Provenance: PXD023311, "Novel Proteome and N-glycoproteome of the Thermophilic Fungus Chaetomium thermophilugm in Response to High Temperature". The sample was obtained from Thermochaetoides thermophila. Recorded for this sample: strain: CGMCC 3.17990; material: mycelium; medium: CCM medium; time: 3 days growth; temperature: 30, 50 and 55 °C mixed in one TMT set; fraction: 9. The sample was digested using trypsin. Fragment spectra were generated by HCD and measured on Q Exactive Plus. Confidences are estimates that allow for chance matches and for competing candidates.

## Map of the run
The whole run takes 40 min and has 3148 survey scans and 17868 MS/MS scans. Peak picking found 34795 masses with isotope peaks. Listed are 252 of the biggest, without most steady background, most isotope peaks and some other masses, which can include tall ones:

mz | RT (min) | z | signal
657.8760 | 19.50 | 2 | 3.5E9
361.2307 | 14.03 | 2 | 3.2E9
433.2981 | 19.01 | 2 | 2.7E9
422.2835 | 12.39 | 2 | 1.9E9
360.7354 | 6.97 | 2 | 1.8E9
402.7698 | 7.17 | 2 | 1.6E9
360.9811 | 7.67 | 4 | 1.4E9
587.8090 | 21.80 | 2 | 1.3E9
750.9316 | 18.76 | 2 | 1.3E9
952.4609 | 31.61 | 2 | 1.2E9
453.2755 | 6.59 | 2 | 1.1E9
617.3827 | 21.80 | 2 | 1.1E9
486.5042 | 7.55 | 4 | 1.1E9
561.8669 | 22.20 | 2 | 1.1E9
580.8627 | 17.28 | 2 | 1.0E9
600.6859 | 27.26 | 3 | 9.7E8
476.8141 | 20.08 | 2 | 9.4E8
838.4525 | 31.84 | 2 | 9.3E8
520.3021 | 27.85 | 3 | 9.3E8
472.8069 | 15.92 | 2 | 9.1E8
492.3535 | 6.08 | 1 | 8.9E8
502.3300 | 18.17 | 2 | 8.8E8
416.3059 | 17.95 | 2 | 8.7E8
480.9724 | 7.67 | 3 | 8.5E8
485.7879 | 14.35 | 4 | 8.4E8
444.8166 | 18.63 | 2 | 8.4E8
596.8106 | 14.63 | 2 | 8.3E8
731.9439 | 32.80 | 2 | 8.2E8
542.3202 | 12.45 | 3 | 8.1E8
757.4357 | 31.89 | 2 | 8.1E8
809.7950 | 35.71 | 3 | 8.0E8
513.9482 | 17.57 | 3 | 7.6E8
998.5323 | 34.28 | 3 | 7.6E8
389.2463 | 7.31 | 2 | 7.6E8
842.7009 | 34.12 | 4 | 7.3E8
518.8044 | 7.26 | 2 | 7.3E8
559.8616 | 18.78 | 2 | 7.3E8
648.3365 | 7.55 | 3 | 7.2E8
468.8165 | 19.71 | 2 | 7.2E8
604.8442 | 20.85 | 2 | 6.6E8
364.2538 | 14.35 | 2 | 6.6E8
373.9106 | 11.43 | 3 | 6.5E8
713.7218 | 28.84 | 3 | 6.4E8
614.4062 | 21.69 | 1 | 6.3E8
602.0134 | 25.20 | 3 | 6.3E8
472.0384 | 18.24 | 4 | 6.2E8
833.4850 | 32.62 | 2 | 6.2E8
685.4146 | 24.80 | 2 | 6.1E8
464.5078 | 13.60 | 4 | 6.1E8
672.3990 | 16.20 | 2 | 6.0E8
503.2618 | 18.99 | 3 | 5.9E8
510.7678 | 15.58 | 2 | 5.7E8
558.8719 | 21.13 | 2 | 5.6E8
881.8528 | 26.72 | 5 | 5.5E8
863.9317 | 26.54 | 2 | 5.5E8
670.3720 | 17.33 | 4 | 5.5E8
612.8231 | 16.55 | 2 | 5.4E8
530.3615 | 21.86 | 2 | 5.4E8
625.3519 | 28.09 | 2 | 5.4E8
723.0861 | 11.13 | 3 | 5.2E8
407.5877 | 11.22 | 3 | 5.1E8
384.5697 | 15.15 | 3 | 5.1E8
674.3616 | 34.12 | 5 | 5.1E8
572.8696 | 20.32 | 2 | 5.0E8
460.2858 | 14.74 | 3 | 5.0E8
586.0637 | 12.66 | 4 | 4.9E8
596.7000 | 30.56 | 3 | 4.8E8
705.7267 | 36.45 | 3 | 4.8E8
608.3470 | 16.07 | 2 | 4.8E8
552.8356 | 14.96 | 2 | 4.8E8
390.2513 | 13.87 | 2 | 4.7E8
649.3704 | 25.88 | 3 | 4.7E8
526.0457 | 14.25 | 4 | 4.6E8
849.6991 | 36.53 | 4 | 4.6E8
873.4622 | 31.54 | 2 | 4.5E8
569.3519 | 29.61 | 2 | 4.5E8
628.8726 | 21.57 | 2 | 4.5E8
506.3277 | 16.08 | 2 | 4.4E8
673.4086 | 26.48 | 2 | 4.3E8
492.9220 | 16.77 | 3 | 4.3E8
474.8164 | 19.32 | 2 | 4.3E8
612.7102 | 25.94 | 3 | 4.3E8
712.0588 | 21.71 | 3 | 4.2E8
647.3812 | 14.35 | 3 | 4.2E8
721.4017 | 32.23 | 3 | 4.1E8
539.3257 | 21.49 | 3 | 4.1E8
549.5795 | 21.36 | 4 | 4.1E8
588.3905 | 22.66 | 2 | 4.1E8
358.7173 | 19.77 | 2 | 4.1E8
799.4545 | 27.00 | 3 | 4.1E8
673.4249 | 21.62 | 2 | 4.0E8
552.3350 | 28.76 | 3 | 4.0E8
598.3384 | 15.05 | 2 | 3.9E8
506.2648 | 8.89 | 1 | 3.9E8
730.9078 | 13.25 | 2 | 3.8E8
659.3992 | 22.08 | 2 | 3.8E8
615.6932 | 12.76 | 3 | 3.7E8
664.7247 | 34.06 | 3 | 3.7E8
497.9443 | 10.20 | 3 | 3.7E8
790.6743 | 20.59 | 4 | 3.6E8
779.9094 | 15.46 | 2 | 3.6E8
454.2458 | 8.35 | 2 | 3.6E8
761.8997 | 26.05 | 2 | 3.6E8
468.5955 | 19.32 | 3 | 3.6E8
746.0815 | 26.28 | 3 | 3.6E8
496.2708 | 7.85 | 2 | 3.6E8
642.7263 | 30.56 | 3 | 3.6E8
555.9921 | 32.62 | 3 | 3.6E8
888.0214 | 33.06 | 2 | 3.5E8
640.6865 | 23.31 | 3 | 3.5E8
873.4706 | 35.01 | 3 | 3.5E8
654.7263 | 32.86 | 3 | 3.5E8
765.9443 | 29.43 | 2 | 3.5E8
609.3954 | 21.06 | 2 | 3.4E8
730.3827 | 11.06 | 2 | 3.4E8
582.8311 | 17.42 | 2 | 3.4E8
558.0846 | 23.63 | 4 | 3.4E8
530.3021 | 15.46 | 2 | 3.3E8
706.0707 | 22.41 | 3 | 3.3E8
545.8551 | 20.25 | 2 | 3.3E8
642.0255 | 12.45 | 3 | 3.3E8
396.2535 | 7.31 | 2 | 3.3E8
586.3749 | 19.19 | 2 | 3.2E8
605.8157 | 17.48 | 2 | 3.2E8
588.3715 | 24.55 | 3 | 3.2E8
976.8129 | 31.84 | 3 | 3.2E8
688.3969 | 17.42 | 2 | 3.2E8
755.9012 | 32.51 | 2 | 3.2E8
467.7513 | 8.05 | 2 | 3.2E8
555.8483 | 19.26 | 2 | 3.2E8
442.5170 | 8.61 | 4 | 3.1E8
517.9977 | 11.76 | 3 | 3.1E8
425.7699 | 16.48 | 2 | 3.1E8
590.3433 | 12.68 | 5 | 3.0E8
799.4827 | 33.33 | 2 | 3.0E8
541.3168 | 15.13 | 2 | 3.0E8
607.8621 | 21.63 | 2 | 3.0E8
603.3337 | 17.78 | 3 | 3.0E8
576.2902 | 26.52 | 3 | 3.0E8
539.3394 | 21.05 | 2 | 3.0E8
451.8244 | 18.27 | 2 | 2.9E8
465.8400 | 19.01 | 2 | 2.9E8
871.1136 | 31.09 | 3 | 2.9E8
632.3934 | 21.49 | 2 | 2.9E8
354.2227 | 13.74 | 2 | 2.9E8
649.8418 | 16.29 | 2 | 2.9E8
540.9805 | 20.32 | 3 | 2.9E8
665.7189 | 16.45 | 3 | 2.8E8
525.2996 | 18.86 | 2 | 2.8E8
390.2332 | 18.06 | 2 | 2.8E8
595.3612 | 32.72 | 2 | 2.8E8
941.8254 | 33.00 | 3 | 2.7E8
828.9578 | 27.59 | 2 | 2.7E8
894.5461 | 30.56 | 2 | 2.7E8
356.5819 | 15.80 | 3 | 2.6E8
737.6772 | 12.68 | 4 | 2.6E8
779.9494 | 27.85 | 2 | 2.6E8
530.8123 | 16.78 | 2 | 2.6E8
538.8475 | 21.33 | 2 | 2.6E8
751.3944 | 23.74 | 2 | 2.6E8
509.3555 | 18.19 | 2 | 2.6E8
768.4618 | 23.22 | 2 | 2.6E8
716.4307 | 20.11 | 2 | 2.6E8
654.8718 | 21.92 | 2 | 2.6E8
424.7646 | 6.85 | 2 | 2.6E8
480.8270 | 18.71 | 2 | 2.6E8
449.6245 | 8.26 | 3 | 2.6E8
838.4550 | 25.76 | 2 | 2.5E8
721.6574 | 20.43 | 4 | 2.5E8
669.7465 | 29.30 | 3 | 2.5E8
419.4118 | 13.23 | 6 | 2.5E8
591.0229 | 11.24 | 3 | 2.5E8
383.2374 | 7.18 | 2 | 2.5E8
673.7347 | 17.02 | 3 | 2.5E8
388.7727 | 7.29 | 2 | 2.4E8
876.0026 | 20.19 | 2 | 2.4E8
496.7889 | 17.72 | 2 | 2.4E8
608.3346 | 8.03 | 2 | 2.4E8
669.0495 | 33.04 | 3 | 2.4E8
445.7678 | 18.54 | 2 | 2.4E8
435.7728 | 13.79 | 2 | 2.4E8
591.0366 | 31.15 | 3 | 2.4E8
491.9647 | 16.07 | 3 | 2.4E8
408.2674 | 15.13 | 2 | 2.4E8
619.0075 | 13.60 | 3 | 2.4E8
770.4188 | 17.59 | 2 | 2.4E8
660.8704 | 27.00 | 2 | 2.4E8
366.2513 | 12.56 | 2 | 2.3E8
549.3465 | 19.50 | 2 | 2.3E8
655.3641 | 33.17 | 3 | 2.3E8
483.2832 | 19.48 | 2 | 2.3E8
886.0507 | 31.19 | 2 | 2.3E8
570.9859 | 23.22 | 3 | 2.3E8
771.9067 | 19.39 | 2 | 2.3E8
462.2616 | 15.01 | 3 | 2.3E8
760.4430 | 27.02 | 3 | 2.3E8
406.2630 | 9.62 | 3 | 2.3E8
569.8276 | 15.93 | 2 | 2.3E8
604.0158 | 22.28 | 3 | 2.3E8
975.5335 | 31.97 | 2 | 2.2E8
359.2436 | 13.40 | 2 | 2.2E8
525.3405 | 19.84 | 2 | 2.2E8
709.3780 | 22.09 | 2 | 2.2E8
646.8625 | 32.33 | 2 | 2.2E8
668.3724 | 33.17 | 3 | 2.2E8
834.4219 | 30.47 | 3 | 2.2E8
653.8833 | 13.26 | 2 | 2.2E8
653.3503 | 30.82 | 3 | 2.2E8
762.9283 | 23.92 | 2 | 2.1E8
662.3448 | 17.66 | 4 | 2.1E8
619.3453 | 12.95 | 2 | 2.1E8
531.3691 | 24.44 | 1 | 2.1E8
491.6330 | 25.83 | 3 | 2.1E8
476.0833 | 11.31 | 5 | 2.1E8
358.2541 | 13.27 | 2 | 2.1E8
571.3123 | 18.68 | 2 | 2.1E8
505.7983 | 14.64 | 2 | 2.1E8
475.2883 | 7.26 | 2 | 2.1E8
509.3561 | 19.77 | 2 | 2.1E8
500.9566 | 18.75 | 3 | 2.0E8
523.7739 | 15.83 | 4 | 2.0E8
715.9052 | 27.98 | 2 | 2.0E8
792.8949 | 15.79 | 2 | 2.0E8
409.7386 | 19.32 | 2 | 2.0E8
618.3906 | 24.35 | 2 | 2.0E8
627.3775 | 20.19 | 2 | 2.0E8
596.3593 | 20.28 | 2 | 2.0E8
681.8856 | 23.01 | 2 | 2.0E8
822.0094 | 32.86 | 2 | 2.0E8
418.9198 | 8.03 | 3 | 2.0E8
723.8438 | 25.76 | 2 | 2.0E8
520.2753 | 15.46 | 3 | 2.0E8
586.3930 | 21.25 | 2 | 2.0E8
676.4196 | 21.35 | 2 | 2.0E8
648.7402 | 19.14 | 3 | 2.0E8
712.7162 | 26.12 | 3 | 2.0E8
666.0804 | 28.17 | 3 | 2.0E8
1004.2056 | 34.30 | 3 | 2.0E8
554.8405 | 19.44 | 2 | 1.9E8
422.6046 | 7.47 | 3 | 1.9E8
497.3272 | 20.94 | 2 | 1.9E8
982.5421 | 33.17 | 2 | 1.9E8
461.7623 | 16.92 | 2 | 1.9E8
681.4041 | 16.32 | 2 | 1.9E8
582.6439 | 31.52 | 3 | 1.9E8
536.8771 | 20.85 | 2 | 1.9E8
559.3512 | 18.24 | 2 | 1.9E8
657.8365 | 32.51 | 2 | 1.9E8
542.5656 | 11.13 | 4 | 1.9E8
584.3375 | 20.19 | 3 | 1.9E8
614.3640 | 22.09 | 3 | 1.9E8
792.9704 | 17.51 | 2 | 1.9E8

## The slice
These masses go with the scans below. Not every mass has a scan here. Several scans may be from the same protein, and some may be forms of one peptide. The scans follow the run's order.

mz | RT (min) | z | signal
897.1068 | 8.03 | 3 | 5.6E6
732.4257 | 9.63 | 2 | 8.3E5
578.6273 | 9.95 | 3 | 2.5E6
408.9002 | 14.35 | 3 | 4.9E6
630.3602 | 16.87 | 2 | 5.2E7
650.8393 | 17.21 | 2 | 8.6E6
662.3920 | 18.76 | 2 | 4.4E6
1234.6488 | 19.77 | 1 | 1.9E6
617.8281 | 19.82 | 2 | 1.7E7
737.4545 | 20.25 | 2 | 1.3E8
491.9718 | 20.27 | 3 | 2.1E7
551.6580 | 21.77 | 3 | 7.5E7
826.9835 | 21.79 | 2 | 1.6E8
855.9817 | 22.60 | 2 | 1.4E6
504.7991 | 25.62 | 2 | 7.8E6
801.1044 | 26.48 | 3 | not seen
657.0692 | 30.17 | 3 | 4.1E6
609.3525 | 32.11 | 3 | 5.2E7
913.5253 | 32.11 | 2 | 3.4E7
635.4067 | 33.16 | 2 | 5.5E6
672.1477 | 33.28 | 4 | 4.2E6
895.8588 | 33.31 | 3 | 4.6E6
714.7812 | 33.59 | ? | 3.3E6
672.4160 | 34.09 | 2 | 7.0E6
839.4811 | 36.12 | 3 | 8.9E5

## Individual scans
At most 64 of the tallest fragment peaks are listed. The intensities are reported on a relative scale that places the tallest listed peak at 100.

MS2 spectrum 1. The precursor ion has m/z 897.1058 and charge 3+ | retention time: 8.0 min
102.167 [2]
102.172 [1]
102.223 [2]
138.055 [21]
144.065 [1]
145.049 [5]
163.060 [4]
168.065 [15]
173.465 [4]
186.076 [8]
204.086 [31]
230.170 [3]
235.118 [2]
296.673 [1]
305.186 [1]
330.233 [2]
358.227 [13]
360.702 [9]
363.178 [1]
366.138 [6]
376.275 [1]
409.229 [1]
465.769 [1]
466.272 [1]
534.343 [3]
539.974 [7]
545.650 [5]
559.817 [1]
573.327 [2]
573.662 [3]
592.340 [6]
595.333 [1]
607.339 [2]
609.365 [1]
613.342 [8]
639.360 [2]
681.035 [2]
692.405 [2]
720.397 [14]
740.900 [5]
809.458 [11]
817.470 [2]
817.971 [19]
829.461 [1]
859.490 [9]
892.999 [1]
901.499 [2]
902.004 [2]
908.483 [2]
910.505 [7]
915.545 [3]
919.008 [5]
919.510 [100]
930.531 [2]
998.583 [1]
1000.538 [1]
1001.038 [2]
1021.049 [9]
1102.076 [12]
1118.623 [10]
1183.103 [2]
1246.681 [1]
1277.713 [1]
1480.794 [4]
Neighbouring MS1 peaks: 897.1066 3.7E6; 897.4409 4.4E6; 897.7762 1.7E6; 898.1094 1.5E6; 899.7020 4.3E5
Best hit: [TMT6plex]-QPHQPLGN[Glycan:HexNAc2Hex4]GTK[TMT6plex]
Assignment confidence: high, 90%
Could also be: none in contention
Fragment ions:
  138.055 ox HexNAc fragment
  144.065 ox HexNAc fragment
  168.065 ox HexNAc-2H2O
  186.076 ox HexNAc-H2O
  204.086 ox HexNAc
  230.170 whole tag
  235.118 int PH
  296.673 b3++
  330.233 a1
  358.227 b1
  360.702 b4++
  363.178 int PHQ
  366.138 ox HexHexNAc
  376.275 y1
  409.229 b5++
  465.769 b6++
  466.272 b6++ M+1
  534.343 y3
  545.650 Y0+++
  592.340 b3
  613.342 Y1+++
  639.360 y10++
  681.035 Y2+++
  692.405 a4
  720.397 b4
  817.971 Y0++
  915.545 y7
  919.510 Y1++
  930.531 b6
  1021.049 Y2++
  1102.076 Y3++
  1183.103 Y4++
  1277.713 y10

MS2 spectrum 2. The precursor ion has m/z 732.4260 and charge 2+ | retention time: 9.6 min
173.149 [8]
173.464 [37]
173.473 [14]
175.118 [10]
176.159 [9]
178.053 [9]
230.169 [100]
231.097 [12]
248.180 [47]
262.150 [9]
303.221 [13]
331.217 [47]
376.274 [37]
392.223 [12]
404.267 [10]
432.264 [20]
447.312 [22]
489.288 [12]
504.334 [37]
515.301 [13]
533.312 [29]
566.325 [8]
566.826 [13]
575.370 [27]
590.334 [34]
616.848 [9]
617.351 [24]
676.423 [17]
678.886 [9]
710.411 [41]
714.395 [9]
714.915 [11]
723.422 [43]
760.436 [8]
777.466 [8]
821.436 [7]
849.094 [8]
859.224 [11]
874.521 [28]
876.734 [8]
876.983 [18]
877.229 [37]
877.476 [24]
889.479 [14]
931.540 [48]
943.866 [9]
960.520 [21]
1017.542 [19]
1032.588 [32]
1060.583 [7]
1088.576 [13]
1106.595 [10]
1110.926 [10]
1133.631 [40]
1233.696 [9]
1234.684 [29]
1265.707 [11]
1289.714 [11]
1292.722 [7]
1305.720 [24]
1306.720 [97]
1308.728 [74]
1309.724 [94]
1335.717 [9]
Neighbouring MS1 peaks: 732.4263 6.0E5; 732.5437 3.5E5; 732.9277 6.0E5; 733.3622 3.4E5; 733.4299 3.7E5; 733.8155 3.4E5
Best hit: [TMT6plex]-TTTGPTTAGAK[TMT6plex]
Assignment confidence: very high, 99%
Could also be: none in contention
Fragment ions:
  230.169 whole tag
  303.221 a1
  331.217 b1
  376.274 y1
  404.267 a2
  432.264 b2
  447.312 y2
  504.334 y3
  515.301 b3-H2O
  533.312 b3
  575.370 y4
  590.334 b4
  676.423 y5
  723.422 p-H2O++
  760.436 y6-NH3
  777.466 y6
  874.521 y7
  889.479 b7
  931.540 y8
  960.520 b8
  1017.542 b9
  1032.588 y9
  1060.583 a10
  1088.576 b10
  1133.631 y10

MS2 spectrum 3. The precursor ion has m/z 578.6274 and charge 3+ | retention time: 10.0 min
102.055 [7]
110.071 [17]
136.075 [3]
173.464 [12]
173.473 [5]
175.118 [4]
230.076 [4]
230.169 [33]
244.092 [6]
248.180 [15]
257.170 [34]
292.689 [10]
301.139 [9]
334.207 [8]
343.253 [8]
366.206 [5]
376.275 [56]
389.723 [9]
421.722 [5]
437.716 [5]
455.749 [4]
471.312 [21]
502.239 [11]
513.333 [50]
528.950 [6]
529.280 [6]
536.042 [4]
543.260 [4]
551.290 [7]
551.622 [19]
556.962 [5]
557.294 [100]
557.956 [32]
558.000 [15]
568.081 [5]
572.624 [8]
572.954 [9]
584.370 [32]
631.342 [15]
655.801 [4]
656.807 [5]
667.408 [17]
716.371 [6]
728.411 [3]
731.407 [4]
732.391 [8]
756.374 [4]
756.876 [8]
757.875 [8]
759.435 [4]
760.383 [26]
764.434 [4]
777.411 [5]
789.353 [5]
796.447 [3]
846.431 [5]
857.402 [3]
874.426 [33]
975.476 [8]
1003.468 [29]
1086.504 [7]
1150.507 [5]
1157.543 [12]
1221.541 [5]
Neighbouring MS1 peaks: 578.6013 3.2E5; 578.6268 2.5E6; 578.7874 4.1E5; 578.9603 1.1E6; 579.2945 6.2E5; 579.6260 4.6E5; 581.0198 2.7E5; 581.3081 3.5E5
Best hit: [TMT6plex]-LQC[Carbamidomethyl]ENEM[Oxidation]AHK[TMT6plex]
Assignment confidence: very high, 99%
Could also be: none in contention
Fragment ions:
  102.055 E immonium
  110.071 H immonium
  230.169 whole tag
  244.092 int EN
  257.170 y2++
  292.689 y3++
  334.207 y4-CH4SO++
  343.253 b1
  366.206 y4++
  376.275 y1
  421.722 y5-H2O++
  471.312 b2
  513.333 y2
  543.260 y7-H2O++
  557.294 p-CH4SO+++
  572.624 p-H2O+++
  572.954 p-NH3+++
  584.370 y3
  631.342 b3
  667.408 y4-CH4SO
  731.407 y4
  732.391 a4
  760.383 b4
  796.447 y5-CH4SO
  846.431 a5
  857.402 b5-NH3
  874.426 b5
  975.476 a6
  1003.468 b6
  1086.504 y7-NH3
  1150.507 b7
  1157.543 b8-CH4SO
  1221.541 b8

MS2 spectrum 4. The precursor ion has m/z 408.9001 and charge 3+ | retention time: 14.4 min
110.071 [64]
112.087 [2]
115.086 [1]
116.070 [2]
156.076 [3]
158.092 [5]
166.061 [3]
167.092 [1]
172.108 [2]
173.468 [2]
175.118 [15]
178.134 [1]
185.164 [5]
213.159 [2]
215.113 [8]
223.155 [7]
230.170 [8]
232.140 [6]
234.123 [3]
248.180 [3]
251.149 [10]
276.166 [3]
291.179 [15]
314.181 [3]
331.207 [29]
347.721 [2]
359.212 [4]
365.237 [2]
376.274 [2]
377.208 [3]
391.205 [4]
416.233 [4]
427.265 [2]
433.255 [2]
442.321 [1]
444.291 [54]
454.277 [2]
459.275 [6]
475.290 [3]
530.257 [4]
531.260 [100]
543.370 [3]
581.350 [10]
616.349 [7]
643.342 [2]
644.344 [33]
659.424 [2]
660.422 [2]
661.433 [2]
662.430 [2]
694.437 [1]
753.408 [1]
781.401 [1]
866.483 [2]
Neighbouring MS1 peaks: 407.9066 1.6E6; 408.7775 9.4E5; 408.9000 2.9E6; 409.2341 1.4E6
Best hit: [TMT6plex]-EGDLHLVGR
Assignment confidence: very high, 99%
Could also be: none in contention
Fragment ions:
  110.071 H immonium
  112.087 R-NH3 immonium
  158.092 y1-NH3
  175.118 y1
  185.164 int LV-CO
  213.159 int LV
  215.113 y2-NH3
  223.155 int LH-CO
  230.170 whole tag
  232.140 y2
  251.149 int LH
  291.179 y5++
  314.181 y3-NH3
  331.207 y3
  347.721 y6++
  359.212 b1
  391.205 b5++
  416.233 b2
  427.265 y4-NH3
  444.291 y4
  531.260 b3
  581.350 y5
  616.349 a4
  644.344 b4
  694.437 y6
  753.408 a5
  781.401 b5
  866.483 y8

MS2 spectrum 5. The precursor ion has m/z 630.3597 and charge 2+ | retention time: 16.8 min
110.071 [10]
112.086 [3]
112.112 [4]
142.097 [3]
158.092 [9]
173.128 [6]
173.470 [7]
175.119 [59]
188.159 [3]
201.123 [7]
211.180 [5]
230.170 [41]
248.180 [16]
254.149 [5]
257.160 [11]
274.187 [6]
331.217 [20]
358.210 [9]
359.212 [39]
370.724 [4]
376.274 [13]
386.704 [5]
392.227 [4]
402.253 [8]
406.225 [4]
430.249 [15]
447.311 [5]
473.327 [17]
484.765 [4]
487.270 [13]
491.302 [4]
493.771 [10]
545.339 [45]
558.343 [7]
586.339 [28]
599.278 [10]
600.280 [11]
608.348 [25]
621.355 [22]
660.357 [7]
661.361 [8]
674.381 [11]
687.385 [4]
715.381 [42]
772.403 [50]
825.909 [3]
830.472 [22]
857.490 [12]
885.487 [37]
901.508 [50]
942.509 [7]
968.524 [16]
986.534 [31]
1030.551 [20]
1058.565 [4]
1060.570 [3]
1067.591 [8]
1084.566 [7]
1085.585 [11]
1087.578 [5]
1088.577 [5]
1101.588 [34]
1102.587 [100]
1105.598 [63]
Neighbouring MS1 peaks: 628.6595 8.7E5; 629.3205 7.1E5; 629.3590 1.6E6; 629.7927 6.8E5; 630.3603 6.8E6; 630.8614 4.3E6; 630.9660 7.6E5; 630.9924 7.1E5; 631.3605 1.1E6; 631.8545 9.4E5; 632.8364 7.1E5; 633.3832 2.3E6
Best hit: [TMT6plex]-EAGVEGLTVR
Assignment confidence: very high, 99%
Could also be: none in contention
Fragment ions:
  112.086 R-NH3 immonium
  158.092 y1-NH3
  173.128 int TV-CO
  175.119 y1
  201.123 int TV
  230.170 whole tag
  257.160 y2-NH3
  274.187 y2
  331.217 a1
  358.210 y3-NH3
  359.212 b1
  402.253 a2
  430.249 b2
  487.270 b3
  545.339 y5
  558.343 a4
  586.339 b4
  621.355 p-H2O++
  674.381 y6
  687.385 a5
  715.381 b5
  772.403 b6
  830.472 y8
  857.490 a7
  885.487 b7
  901.508 y9
  968.524 b8-H2O
  986.534 b8
  1067.591 b9-H2O

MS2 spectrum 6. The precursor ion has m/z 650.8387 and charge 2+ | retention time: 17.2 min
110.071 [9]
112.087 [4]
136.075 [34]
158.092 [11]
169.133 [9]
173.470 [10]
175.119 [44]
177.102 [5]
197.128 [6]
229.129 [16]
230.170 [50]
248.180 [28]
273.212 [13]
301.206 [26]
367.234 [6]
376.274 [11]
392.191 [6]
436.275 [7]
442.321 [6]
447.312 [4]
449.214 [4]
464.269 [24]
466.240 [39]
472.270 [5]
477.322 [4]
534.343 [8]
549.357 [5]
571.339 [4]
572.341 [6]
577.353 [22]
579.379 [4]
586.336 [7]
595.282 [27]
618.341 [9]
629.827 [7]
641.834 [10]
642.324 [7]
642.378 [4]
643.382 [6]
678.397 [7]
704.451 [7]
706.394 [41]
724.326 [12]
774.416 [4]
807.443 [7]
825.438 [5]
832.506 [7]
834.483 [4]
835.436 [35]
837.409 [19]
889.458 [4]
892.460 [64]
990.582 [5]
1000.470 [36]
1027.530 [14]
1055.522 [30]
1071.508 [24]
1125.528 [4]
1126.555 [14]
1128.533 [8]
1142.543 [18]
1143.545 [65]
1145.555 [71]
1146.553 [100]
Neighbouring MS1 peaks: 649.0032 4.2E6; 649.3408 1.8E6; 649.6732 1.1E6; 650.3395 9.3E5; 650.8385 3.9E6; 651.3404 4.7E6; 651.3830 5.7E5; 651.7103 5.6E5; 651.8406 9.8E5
Best hit: [TMT6plex]-AYLEEGYAR
Assignment confidence: very high, 99%
Could also be: none in contention
Fragment ions:
  112.087 R-NH3 immonium
  136.075 Y immonium
  158.092 y1-NH3
  175.119 y1
  229.129 y2-NH3
  230.170 whole tag
  273.212 a1
  301.206 b1
  392.191 y3-NH3
  436.275 a2
  449.214 y4-NH3
  464.269 b2
  466.240 y4
  549.357 a3
  577.353 b3
  595.282 y5
  641.834 p-H2O++
  642.324 p-NH3++
  678.397 a4
  706.394 b4
  724.326 y6
  807.443 a5
  835.436 b5
  837.409 y7
  892.460 b6
  1000.470 y8
  1027.530 a7
  1055.522 b7
  1126.555 b8

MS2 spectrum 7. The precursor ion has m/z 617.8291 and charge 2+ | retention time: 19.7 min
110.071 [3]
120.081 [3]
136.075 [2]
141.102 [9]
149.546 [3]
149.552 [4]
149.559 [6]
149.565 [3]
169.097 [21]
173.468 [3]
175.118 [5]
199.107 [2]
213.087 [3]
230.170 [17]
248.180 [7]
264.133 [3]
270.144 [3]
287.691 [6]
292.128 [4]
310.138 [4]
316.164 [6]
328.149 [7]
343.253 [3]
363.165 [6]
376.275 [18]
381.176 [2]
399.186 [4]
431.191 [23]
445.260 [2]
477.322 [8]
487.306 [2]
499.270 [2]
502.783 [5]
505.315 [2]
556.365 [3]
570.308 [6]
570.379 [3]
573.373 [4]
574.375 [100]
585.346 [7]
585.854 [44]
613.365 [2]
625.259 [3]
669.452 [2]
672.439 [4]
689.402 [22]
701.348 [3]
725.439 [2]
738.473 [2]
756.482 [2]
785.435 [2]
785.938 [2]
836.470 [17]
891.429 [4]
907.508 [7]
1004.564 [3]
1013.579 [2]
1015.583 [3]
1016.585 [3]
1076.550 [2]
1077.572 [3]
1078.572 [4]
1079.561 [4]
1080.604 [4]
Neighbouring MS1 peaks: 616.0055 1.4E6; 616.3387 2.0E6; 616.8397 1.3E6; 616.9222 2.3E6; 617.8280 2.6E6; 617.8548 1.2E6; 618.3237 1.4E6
Best hit: [Acetyl]-STPAFDPTK[TMT6plex]
Assignment confidence: very high, 99%
Could also be: none in contention
Fragment ions:
  120.081 F immonium
  141.102 int PA-CO
  169.097 int PA
  199.107 int TP
  213.087 b2-H2O
  230.170 whole tag
  270.144 int TPA
  310.138 b3-H2O
  316.164 int PAF
  328.149 b3
  376.275 y1
  381.176 b4-H2O
  399.186 b4
  431.191 int PAFD
  477.322 y2
  502.783 y7++
  556.365 y3-H2O
  574.375 y3
  689.402 y4
  836.470 y5
  907.508 y6
  1004.564 y7

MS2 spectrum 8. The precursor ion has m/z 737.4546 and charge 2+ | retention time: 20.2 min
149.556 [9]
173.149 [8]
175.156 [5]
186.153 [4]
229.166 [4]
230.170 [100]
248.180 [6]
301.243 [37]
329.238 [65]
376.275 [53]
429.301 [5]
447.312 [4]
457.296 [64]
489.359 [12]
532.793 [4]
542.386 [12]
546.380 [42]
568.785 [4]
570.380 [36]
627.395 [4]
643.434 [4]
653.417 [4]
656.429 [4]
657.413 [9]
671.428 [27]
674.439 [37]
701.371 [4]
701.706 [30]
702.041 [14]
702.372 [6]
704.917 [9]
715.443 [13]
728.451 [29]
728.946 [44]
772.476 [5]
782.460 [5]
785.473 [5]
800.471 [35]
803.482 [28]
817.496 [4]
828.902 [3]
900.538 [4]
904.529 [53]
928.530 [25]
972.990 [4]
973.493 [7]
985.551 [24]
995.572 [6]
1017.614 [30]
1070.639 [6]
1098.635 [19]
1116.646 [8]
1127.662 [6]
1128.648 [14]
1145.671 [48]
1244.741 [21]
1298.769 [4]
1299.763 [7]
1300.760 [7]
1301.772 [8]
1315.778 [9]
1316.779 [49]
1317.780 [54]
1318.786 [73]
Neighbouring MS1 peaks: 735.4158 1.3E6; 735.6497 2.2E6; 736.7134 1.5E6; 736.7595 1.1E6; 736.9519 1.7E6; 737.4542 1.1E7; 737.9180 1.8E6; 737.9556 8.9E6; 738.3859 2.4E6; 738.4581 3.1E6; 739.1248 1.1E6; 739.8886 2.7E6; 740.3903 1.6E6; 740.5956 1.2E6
Best hit: [TMT6plex]-VQLTEQGLK[TMT6plex]
Assignment confidence: very high, 99%
Could also be: none in contention
Fragment ions:
  230.170 whole tag
  301.243 a1
  329.238 b1
  376.275 y1
  429.301 a2
  457.296 b2
  489.359 y2
  542.386 a3
  546.380 y3
  570.380 b3
  643.434 a4
  653.417 b4-H2O
  656.429 y4-H2O
  657.413 y4-NH3
  671.428 b4
  674.439 y4
  728.451 p-H2O++
  728.946 p-NH3++
  772.476 a5
  782.460 b5-H2O
  785.473 y5-H2O
  800.471 b5
  803.482 y5
  900.538 a6
  904.529 y6
  928.530 b6
  985.551 b7
  1017.614 y7
  1070.639 a8
  1098.635 b8
  1127.662 y8-H2O
  1128.648 y8-NH3
  1145.671 y8

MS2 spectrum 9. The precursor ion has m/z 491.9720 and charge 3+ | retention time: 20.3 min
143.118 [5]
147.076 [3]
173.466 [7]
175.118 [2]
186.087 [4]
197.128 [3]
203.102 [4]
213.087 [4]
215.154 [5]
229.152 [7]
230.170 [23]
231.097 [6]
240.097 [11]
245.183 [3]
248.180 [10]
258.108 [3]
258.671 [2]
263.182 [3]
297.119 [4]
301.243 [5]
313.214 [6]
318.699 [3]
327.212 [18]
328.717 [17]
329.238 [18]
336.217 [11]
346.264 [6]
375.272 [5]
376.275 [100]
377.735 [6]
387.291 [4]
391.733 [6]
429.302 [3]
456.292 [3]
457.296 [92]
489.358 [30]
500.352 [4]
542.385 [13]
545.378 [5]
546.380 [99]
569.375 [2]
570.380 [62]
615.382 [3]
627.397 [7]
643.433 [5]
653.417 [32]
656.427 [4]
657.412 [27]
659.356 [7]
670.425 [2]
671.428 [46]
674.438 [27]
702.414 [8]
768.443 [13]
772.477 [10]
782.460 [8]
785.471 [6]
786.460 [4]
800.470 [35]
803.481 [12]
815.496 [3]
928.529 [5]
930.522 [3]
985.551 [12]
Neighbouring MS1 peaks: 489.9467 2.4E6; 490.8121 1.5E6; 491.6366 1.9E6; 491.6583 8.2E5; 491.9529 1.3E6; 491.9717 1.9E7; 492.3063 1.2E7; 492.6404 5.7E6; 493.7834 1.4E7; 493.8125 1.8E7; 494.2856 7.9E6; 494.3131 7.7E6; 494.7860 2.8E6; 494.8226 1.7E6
The same neutral mass as scan 8, in a different charge state and at about the same time. The peaks in common include that scan's b5, b6, b7, y1, y2, y3, y4 and y5.
Best hit: [TMT6plex]-VQLTEQGLK[TMT6plex]
Assignment confidence: very high, 99%
Could also be: none in contention
Fragment ions:
  186.087 int QG
  203.102 int TE-CO
  213.087 int TE-H2O
  230.170 whole tag
  231.097 int TE
  240.097 int EQ-H2O
  245.183 y2++
  258.108 int EQ
  301.243 a1
  329.238 b1
  376.275 y1
  429.302 a2
  457.296 b2
  489.358 y2
  542.385 a3
  546.380 y3
  570.380 b3
  643.433 a4
  653.417 b4-H2O
  656.427 y4-H2O
  657.412 y4-NH3
  671.428 b4
  674.438 y4
  772.477 a5
  782.460 b5-H2O
  785.471 y5-H2O
  786.460 y5-NH3
  800.470 b5
  803.481 y5
  928.529 b6
  985.551 b7

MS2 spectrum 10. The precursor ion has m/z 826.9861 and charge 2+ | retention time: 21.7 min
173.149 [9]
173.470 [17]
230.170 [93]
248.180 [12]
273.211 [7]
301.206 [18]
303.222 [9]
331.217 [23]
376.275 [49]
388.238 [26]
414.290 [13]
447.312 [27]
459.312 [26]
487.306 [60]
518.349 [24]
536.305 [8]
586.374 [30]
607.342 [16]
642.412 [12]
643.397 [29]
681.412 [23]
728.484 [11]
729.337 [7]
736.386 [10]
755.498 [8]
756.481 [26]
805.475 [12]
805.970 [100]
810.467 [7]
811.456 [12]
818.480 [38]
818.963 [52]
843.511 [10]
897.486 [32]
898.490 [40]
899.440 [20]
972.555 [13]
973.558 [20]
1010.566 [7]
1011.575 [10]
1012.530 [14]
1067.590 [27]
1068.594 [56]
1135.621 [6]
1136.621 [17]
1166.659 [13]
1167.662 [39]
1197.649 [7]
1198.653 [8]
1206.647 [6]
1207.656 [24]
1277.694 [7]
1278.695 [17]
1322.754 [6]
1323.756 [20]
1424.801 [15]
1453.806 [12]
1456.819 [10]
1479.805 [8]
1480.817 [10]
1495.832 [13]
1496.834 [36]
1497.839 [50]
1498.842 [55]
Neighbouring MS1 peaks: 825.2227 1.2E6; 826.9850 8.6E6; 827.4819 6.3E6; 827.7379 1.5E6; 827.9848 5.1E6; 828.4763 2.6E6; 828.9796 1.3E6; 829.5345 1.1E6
Best hit: [TMT6plex]-TGVVGISEYAAK[TMT6plex]
Assignment confidence: very high, 99%
Could also be: none in contention
Fragment ions:
  230.170 whole tag
  303.222 a1
  331.217 b1
  376.275 y1
  388.238 b2
  447.312 y2
  459.312 a3
  487.306 b3
  518.349 y3
  586.374 b4
  643.397 b5
  681.412 y4
  728.484 a6
  756.481 b6
  843.511 b7
  897.486 y6
  972.555 b8
  1010.566 y7
  1067.590 y8
  1135.621 b9
  1166.659 y9
  1206.647 b10
  1277.694 b11
  1322.754 y11

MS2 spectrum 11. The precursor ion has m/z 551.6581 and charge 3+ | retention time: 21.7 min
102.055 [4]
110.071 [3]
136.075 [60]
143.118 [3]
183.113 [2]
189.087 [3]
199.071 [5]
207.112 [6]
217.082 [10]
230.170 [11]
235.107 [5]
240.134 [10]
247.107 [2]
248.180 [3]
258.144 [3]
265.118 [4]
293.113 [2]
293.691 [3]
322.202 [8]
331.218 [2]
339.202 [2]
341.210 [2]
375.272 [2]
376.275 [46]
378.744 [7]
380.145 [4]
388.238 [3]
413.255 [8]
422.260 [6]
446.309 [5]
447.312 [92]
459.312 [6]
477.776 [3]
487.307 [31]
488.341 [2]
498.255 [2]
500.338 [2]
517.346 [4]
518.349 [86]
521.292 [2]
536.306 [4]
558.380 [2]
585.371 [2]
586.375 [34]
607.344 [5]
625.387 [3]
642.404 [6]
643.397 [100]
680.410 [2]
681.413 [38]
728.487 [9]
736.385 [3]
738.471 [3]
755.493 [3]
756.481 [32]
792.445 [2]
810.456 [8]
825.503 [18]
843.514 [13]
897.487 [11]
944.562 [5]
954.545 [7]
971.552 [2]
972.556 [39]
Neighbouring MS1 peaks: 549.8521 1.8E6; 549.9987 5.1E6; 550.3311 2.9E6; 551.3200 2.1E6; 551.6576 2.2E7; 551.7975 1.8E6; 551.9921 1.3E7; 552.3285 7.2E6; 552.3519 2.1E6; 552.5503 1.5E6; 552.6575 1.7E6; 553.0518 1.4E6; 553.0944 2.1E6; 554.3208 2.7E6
Same neutral mass as scan 10, at another charge and at about the same time. Shared peaks include scan 10's b6, b7, b8, y1, y2, y3, y4 and y6.
Best hit: [TMT6plex]-TGVVGISEYAAK[TMT6plex]
Assignment confidence: very high, 99%
Could also be: none in contention
Fragment ions:
  102.055 E immonium
  136.075 Y immonium
  189.087 int SE-CO
  199.071 int SE-H2O
  207.112 int YA-CO
  217.082 int SE
  230.170 whole tag
  235.107 int YA
  240.134 int GIS-H2O
  258.144 int GIS
  265.118 int EY-CO
  293.113 int EY
  331.218 b1
  341.210 y4++
  376.275 y1
  380.145 int SEY
  388.238 b2
  447.312 y2
  459.312 a3
  487.307 b3
  500.338 y3-H2O
  518.349 y3
  558.380 a4
  586.375 b4
  625.387 b5-H2O
  643.397 b5
  681.413 y4
  728.487 a6
  738.471 b6-H2O
  756.481 b6
  792.445 y5-H2O
  810.456 y5
  825.503 b7-H2O
  843.514 b7
  897.487 y6
  944.562 a8
  954.545 b8-H2O
  972.556 b8

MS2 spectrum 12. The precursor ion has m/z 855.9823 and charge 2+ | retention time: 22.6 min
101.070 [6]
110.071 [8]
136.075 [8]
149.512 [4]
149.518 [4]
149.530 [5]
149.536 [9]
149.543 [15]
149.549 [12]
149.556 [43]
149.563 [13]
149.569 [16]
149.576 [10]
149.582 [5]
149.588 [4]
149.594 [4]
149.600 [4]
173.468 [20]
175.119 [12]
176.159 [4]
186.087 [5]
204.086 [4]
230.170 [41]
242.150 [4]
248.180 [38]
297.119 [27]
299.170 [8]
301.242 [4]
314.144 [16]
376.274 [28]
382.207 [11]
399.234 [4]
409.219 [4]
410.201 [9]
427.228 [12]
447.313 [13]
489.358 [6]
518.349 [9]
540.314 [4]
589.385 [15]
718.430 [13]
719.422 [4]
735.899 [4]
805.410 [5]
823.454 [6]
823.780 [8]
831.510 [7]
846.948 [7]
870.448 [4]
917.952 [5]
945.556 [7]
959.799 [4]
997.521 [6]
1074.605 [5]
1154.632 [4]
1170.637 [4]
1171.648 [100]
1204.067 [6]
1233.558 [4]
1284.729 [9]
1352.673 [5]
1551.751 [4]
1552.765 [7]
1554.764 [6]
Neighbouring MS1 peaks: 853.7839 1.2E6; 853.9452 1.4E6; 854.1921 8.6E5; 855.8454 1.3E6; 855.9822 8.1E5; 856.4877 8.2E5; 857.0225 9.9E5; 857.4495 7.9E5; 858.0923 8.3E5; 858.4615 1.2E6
Best hit: QGQLLPENLEAAAK[TMT6plex]
Assignment confidence: very high, 99%
Could also be: none in contention
Fragment ions:
  101.070 a1
  186.087 b2
  230.170 whole tag
  242.150 int QL
  297.119 b3-NH3
  299.170 int GQL
  314.144 b3
  376.274 y1
  399.234 a4
  409.219 b4-H2O
  410.201 b4-NH3
  427.228 b4
  447.313 y2
  518.349 y3
  540.314 b5
  589.385 y4
  718.430 y5
  831.510 y6
  945.556 y7
  1074.605 y8
  1154.632 y9-NH3
  1171.648 y9
  1284.729 y10

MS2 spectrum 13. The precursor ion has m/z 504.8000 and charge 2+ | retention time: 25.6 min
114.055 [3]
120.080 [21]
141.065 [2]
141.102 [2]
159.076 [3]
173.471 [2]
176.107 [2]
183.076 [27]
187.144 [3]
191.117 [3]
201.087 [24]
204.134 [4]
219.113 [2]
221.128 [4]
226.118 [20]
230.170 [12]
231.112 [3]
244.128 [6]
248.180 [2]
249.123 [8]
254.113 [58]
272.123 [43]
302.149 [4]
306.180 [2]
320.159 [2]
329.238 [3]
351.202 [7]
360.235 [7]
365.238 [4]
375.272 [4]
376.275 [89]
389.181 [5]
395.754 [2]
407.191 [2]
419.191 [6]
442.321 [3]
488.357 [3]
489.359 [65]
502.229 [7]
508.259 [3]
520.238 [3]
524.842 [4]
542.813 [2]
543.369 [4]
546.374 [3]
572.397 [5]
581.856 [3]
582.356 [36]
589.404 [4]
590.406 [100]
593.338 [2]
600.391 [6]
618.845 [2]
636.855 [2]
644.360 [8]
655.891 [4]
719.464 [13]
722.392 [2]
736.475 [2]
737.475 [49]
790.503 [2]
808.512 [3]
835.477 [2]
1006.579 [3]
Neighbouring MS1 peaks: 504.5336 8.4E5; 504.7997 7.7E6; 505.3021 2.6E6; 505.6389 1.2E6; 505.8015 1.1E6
Best hit: [Acetyl]-ASAFTIK[TMT6plex]
Assignment confidence: very high, 99%
Could also be: none in contention
Fragment ions:
  114.055 b1
  120.080 F immonium
  141.065 int SA-H2O
  159.076 int SA
  183.076 b2-H2O
  191.117 int AF-CO
  201.087 b2
  219.113 int AF
  221.128 int FT-CO
  230.170 whole tag
  231.112 int FT-H2O
  244.128 a3
  249.123 int FT
  254.113 b3-H2O
  272.123 b3
  302.149 int AFT-H2O
  320.159 int AFT
  360.235 y4-H2O++
  376.275 y1
  395.754 y5-H2O++
  407.191 int SAFT
  419.191 b4
  489.359 y2
  502.229 b5-H2O
  520.238 b5
  572.397 y3-H2O
  590.406 y3
  719.464 y4-H2O
  737.475 y4
  790.503 y5-H2O
  808.512 y5

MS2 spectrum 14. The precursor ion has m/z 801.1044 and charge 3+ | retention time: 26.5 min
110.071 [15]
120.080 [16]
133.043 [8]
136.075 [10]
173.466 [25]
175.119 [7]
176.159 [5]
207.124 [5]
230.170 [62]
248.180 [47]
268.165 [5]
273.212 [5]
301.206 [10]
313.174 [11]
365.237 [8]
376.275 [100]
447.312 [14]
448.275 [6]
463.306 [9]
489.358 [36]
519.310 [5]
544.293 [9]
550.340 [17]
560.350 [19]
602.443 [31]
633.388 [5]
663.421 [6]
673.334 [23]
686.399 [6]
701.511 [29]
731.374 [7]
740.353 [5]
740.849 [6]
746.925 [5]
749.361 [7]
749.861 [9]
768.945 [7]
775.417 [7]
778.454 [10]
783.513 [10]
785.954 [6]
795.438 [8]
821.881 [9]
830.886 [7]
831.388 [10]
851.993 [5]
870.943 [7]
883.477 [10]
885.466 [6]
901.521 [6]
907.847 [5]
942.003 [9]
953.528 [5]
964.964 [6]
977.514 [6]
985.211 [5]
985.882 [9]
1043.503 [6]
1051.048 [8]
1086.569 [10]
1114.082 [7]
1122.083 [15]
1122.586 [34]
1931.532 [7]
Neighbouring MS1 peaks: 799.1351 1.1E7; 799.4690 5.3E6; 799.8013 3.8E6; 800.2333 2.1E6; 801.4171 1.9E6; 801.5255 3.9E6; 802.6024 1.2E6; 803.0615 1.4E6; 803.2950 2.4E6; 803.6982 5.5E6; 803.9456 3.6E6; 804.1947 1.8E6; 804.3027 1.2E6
Best hit: [TMT6plex]-AFAGYLGEEDK[TMT6plex]EAWK[TMT6plex]
Assignment confidence: high, 95%
Could also be: none in contention
Fragment ions:
  120.080 F immonium
  136.075 Y immonium
  230.170 whole tag
  273.212 a1
  301.206 b1
  376.275 y1
  448.275 b2
  519.310 b3
  560.350 y5++
  633.388 y3
  731.374 int EEDK[TMT6plex]
  775.417 y9++
  795.438 p-NH3+++
  942.003 y12++
  977.514 y13++
  1051.048 y14++

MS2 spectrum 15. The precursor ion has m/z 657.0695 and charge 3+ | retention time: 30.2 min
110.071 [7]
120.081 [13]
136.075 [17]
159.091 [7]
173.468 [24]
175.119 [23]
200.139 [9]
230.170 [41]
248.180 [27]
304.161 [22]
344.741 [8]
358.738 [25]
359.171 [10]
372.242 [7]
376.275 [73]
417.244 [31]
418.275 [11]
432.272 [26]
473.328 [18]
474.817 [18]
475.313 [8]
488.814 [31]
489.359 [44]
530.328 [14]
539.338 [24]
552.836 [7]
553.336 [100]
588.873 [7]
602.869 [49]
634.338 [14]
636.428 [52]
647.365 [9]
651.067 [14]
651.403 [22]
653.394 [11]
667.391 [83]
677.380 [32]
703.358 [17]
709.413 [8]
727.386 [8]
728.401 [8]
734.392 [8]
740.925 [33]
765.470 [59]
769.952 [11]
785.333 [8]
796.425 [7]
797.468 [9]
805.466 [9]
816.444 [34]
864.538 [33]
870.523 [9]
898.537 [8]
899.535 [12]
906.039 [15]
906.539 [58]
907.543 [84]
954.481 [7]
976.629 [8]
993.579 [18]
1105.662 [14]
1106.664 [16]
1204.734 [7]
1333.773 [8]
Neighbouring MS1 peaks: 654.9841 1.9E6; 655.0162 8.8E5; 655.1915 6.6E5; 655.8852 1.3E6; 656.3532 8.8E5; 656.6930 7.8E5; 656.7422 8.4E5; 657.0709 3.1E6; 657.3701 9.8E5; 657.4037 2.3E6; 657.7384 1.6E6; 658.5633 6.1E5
Best hit: [TMT6plex]-K[TMT6plex]EFLEVEFLK[TMT6plex]
Assignment confidence: very high, 99%
Could also be: none in contention
Fragment ions:
  120.081 F immonium
  230.170 whole tag
  358.738 b2++
  376.275 y1
  432.272 b3++
  488.814 b4++
  489.359 y2
  553.336 b5++
  602.869 b6++
  636.428 y3
  651.067 p-H2O+++
  651.403 p-H2O+++ M+1
  667.391 b7++
  740.925 b8++
  765.470 y4
  797.468 b9++
  864.538 y5
  976.629 b4
  993.579 y6
  1105.662 b5
  1106.664 y7
  1204.734 b6
  1333.773 b7

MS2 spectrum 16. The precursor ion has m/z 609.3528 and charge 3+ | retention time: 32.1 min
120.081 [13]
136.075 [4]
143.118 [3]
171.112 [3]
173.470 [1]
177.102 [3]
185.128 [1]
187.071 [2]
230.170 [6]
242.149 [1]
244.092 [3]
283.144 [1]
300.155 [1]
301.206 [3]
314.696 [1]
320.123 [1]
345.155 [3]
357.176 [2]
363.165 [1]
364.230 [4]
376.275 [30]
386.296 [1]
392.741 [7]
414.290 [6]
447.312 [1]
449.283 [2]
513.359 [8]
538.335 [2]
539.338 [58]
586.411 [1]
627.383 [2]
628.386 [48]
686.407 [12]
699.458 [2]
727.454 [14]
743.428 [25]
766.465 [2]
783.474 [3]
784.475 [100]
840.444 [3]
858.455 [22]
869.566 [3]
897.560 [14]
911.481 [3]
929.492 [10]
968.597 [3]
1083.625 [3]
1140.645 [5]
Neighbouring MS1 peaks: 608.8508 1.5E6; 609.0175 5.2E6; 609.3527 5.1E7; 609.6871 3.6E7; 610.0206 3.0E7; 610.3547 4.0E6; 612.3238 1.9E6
Best hit: [TMT6plex]-ALVDVGLADGFYK[TMT6plex]
Assignment confidence: very high, 99%
Could also be: none in contention
Fragment ions:
  120.081 F immonium
  136.075 Y immonium
  143.118 int GL-CO
  171.112 int GL
  185.128 int LA
  187.071 int AD
  230.170 whole tag
  242.149 int GLA
  244.092 int ADG
  300.155 int LAD
  301.206 b1
  320.123 int DGF
  357.176 int GLAD
  376.275 y1
  386.296 a2
  414.290 b2
  513.359 b3
  539.338 y2
  628.386 b4
  686.407 y3
  699.458 a5
  727.454 b5
  743.428 y4
  766.465 b6-H2O
  784.475 b6
  840.444 y5-H2O
  858.455 y5
  869.566 a7
  897.560 b7
  911.481 y6-H2O
  929.492 y6
  968.597 b8
  1083.625 b9
  1140.645 b10

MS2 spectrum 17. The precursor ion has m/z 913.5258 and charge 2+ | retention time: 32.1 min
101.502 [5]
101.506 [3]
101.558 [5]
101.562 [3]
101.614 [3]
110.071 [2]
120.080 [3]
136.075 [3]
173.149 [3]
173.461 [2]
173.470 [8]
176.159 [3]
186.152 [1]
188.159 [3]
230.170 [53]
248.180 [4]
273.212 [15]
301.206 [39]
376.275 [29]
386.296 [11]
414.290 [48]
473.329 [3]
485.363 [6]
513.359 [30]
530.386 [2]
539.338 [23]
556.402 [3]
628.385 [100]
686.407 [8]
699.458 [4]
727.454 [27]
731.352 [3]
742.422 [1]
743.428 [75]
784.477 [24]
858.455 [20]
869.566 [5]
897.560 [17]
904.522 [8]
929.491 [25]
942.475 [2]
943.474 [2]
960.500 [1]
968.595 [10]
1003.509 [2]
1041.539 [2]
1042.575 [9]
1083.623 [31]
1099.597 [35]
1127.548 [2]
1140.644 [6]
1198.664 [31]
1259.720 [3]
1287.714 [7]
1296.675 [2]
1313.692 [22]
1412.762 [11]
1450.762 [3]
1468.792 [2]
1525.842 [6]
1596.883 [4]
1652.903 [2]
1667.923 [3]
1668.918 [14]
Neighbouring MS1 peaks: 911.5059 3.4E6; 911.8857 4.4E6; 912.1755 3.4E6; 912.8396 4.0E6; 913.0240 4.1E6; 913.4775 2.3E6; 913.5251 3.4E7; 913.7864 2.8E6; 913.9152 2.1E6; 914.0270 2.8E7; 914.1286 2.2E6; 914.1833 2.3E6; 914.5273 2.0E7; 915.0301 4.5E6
The same neutral mass as scan 16, at another charge and at about the same time. Recurring here: scan 16's b9, b10, y1, y2, y3, y4, y5 and y6.
Best hit: [TMT6plex]-ALVDVGLADGFYK[TMT6plex]
Assignment confidence: very high, 99%
Could also be: none in contention
Fragment ions:
  120.080 F immonium
  136.075 Y immonium
  230.170 whole tag
  273.212 a1
  301.206 b1
  376.275 y1
  386.296 a2
  414.290 b2
  485.363 a3
  513.359 b3
  539.338 y2
  628.385 b4
  686.407 y3
  699.458 a5
  727.454 b5
  743.428 y4
  784.477 b6
  858.455 y5
  869.566 a7
  897.560 b7
  904.522 p-H2O++
  929.491 y6
  968.595 b8
  1042.575 y7
  1083.623 b9
  1099.597 y8
  1140.644 b10
  1198.664 y9
  1259.720 a11
  1287.714 b11
  1296.675 y10-NH3
  1313.692 y10
  1412.762 y11
  1525.842 y12

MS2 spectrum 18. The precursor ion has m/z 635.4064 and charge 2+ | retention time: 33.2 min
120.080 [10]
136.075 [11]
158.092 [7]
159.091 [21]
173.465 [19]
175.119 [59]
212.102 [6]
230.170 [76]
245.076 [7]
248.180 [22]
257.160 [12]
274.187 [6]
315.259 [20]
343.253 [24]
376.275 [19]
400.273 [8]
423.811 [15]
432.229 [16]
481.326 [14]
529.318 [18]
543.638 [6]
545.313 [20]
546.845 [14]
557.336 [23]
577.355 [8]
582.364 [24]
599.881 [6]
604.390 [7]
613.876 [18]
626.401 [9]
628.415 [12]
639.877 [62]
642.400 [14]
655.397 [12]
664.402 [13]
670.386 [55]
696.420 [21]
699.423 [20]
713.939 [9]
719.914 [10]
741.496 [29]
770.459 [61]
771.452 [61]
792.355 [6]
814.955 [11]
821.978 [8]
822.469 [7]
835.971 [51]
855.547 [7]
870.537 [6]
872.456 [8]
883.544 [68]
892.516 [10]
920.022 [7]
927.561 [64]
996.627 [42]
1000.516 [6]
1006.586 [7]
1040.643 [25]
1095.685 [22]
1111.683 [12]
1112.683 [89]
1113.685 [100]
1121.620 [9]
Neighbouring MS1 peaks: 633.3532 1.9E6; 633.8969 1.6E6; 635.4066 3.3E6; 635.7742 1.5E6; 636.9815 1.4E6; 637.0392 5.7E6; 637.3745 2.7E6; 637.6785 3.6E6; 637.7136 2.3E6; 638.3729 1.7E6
Best hit: [TMT6plex]-LGELGALLVR
Assignment confidence: very high, 99%
Could also be: none in contention
Fragment ions:
  158.092 y1-NH3
  175.119 y1
  230.170 whole tag
  257.160 y2-NH3
  274.187 y2
  315.259 a1
  343.253 b1
  400.273 b2
  529.318 b3
  626.401 p-H2O++
  628.415 y6
  642.400 b4
  699.423 b5
  741.496 y7
  770.459 b6
  855.547 a7
  870.537 y8
  883.544 b7
  927.561 y9
  996.627 b8
  1095.685 b9

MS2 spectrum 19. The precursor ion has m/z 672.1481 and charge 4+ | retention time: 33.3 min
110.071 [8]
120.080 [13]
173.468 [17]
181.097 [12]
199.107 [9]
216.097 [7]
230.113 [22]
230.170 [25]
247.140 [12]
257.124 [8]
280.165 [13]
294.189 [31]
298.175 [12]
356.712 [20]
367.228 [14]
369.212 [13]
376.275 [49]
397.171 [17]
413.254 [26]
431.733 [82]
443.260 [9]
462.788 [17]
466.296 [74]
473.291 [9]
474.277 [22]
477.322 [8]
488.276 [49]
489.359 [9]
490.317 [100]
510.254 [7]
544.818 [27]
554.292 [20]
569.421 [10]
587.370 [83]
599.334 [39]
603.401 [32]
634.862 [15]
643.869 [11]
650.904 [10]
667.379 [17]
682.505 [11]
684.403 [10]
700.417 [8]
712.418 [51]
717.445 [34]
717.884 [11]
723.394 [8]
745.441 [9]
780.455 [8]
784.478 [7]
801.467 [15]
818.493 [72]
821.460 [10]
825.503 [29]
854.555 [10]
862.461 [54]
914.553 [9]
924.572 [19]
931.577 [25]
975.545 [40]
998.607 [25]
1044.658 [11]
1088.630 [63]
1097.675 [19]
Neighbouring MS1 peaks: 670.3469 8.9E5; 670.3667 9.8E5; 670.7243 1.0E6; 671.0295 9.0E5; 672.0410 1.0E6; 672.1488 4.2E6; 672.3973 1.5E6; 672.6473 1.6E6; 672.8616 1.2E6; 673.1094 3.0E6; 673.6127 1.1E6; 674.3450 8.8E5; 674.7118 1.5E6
Best hit: [TMT6plex]-HVPPSDIIPTVAGQLITNLNK[TMT6plex]
Assignment confidence: very high, 99%
Could also be: none in contention
Fragment ions:
  110.071 H immonium
  181.097 int PT-H2O
  199.107 int PT
  216.097 int TN
  230.170 whole tag
  257.124 int AGQ
  280.165 int PTV-H2O
  298.175 int PTV
  367.228 b1
  369.212 int PTVA
  376.275 y1
  397.171 int PPSD
  431.733 b6++
  466.296 b2
  473.291 y2-NH3
  488.276 b7++
  490.317 y2
  510.254 int PPSDI
  544.818 b8++
  554.292 int PTVAGQ
  603.401 y3
  634.862 b10-H2O++
  643.869 b10++
  684.403 b11-H2O++
  717.445 y4
  801.467 y5-NH3
  818.493 y5
  821.460 b14++
  862.461 b6
  914.553 y6-NH3
  931.577 y6
  975.545 b7
  1044.658 y7
  1088.630 b8

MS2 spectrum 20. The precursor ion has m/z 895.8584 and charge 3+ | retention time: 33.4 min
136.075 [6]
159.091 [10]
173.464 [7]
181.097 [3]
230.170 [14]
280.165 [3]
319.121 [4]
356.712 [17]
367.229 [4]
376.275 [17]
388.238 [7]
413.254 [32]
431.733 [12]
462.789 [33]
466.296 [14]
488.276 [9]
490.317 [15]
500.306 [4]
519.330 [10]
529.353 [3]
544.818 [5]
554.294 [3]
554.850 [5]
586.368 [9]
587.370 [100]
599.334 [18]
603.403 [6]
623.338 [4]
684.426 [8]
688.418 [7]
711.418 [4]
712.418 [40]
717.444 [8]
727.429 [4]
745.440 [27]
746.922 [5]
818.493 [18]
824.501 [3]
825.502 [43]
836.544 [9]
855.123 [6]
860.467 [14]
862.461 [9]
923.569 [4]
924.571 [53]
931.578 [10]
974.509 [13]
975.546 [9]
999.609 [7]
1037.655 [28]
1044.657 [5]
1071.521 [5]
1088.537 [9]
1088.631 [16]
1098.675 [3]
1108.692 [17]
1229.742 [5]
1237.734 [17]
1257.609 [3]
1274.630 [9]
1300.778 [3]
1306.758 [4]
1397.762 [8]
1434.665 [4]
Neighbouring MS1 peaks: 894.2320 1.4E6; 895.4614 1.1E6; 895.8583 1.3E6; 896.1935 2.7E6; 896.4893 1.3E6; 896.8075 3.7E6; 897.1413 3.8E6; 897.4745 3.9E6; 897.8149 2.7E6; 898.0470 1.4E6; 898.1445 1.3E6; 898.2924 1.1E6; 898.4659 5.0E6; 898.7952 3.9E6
The same neutral mass as scan 19, in a different charge state and at about the same time. Shared peaks include scan 19's b8++, y1, y2, y3, y4, y5, y6 and y7.
Best hit: [TMT6plex]-HVPPSDIIPTVAGQLITNLNK[TMT6plex]
Assignment confidence: very high, 99%
Could also be: none in contention
Fragment ions:
  230.170 whole tag
  367.229 b1
  376.275 y1
  431.733 b6++
  466.296 b2
  488.276 b7++
  490.317 y2
  544.818 b8++
  554.294 int PTVAGQ
  603.403 y3
  623.338 int PPSDII
  717.444 y4
  818.493 y5
  862.461 b6
  931.578 y6
  975.546 b7
  1044.657 y7
  1088.631 b8
  1229.742 y9
  1300.778 y10

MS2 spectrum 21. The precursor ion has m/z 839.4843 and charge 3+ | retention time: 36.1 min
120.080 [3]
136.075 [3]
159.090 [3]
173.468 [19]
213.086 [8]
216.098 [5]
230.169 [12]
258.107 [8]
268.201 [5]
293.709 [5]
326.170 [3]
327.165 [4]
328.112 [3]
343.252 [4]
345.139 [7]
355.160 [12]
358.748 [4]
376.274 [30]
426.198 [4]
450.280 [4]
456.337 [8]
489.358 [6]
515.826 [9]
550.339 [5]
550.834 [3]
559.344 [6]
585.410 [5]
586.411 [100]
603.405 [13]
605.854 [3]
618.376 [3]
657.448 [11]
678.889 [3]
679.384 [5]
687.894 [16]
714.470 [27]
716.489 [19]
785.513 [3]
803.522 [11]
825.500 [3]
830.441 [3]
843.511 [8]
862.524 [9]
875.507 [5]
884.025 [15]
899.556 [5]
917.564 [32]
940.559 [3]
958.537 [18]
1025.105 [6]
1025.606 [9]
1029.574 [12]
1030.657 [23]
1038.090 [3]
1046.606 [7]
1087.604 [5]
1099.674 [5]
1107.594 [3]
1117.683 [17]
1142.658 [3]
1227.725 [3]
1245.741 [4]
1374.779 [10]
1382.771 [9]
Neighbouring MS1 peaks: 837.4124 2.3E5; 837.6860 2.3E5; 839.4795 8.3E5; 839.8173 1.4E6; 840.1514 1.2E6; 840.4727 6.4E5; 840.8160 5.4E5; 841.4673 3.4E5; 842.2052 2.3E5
Best hit: [TMT6plex]-LIFLSNLSQELADEGAPLK[TMT6plex]
Assignment confidence: very high, 99%
Could also be: none in contention
Fragment ions:
  120.080 F immonium
  216.098 int SQ
  230.169 whole tag
  258.107 int QE
  293.709 y3++
  343.252 b1
  345.139 int SQE
  355.160 int EGAP
  376.274 y1
  456.337 b2
  489.358 y2
  586.411 y3
  603.405 b3
  657.448 y4
  714.470 y5
  716.489 b4
  785.513 b5-H2O
  803.522 b5
  825.500 y6-H2O
  843.511 y6
  899.556 b6-H2O
  917.564 b6
  958.537 y7
  1029.574 y8
  1087.604 y18++
  1099.674 b8-H2O
  1117.683 b8
  1142.658 y9
  1227.725 b9-H2O
  1245.741 b9
  1374.779 b10

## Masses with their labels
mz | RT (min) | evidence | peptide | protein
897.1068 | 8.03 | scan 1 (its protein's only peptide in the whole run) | [TMT6plex]-QPHQPLGN[Glycan:HexNAc2Hex4]GTK[TMT6plex] | Probable dipeptidyl-aminopeptidase B (G0S3Y9) (rests on one peptide)
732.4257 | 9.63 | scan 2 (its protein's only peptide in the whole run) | [TMT6plex]-TTTGPTTAGAK[TMT6plex] | Bromo domain-containing protein (G0S1X6) (rests on one peptide)
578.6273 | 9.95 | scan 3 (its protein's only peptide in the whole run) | [TMT6plex]-LQC[Carbamidomethyl]ENEM[Oxidation]AHK[TMT6plex] | J domain-containing protein (G0RZ42) (rests on one peptide)
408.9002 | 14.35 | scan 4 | [TMT6plex]-EGDLHLVGR | Sec39 domain-containing protein (G0SG47)
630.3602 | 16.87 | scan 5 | [TMT6plex]-EAGVEGLTVR | S-formylglutathione hydrolase (G0SHI2)
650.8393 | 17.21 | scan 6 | [TMT6plex]-AYLEEGYAR | Sec39 domain-containing protein (G0SG47)
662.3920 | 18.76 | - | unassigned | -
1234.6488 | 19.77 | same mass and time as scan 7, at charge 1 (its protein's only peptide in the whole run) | [Acetyl]-STPAFDPTK[TMT6plex] | catechol O-methyltransferase (G0S7X6) (rests on one peptide)
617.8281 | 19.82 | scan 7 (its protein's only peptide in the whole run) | [Acetyl]-STPAFDPTK[TMT6plex] | catechol O-methyltransferase (G0S7X6) (rests on one peptide)
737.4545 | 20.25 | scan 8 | [TMT6plex]-VQLTEQGLK[TMT6plex] | Glycine cleavage system H protein (G0S787)
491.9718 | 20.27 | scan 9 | [TMT6plex]-VQLTEQGLK[TMT6plex] | Glycine cleavage system H protein (G0S787)
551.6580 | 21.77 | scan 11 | [TMT6plex]-TGVVGISEYAAK[TMT6plex] | Glycine cleavage system H protein (G0S787)
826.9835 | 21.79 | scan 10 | [TMT6plex]-TGVVGISEYAAK[TMT6plex] | Glycine cleavage system H protein (G0S787)
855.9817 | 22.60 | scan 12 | QGQLLPENLEAAAK[TMT6plex] | S-formylglutathione hydrolase (G0SHI2)
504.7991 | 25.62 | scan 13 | [Acetyl]-ASAFTIK[TMT6plex] | S-formylglutathione hydrolase (G0SHI2)
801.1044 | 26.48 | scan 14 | [TMT6plex]-AFAGYLGEEDK[TMT6plex]EAWK[TMT6plex] | S-formylglutathione hydrolase (G0SHI2)
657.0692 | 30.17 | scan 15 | [TMT6plex]-K[TMT6plex]EFLEVEFLK[TMT6plex] | Sec39 domain-containing protein (G0SG47)
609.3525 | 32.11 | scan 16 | [TMT6plex]-ALVDVGLADGFYK[TMT6plex] | S-formylglutathione hydrolase (G0SHI2)
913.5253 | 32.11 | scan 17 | [TMT6plex]-ALVDVGLADGFYK[TMT6plex] | S-formylglutathione hydrolase (G0SHI2)
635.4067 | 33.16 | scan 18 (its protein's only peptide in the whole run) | [TMT6plex]-LGELGALLVR | Indoleamine 2,3-dioxygenase-like protein (G0SFY8) (rests on one peptide)
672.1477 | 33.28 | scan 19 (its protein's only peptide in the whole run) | [TMT6plex]-HVPPSDIIPTVAGQLITNLNK[TMT6plex] | Ribosomal RNA-processing protein 40 (G0RZX8) (rests on one peptide)
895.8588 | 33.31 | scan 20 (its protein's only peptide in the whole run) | [TMT6plex]-HVPPSDIIPTVAGQLITNLNK[TMT6plex] | Ribosomal RNA-processing protein 40 (G0RZX8) (rests on one peptide)
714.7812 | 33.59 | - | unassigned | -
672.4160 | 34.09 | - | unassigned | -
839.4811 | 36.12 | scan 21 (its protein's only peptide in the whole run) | [TMT6plex]-LIFLSNLSQELADEGAPLK[TMT6plex] | Putative ubiquitin fusion degradation protein (G0RZ35) (rests on one peptide)

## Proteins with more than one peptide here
- Scans 4, 6 and 15: 3 peptides of Sec39 domain-containing protein (CTHT_0065010, G0SG47, Chaetomium thermophilum). These scans cover residues 131-139, 218-226 and 406-415 of its 872 residues.
- Scans 5, 12, 13, 14, 16 and 17: 5 peptides of S-formylglutathione hydrolase (CTHT_0070110, G0SHI2, Chaetomium thermophilum). These scans cover residues 2-8, 196-210 and 231-267 of its 297 residues.
- Scans 8, 9, 10 and 11: 2 peptides of Glycine cleavage system H protein (CTHT_0027810, G0S787, Chaetomium thermophilum). These scans cover residues 59-70 and 144-152 of its 173 residues.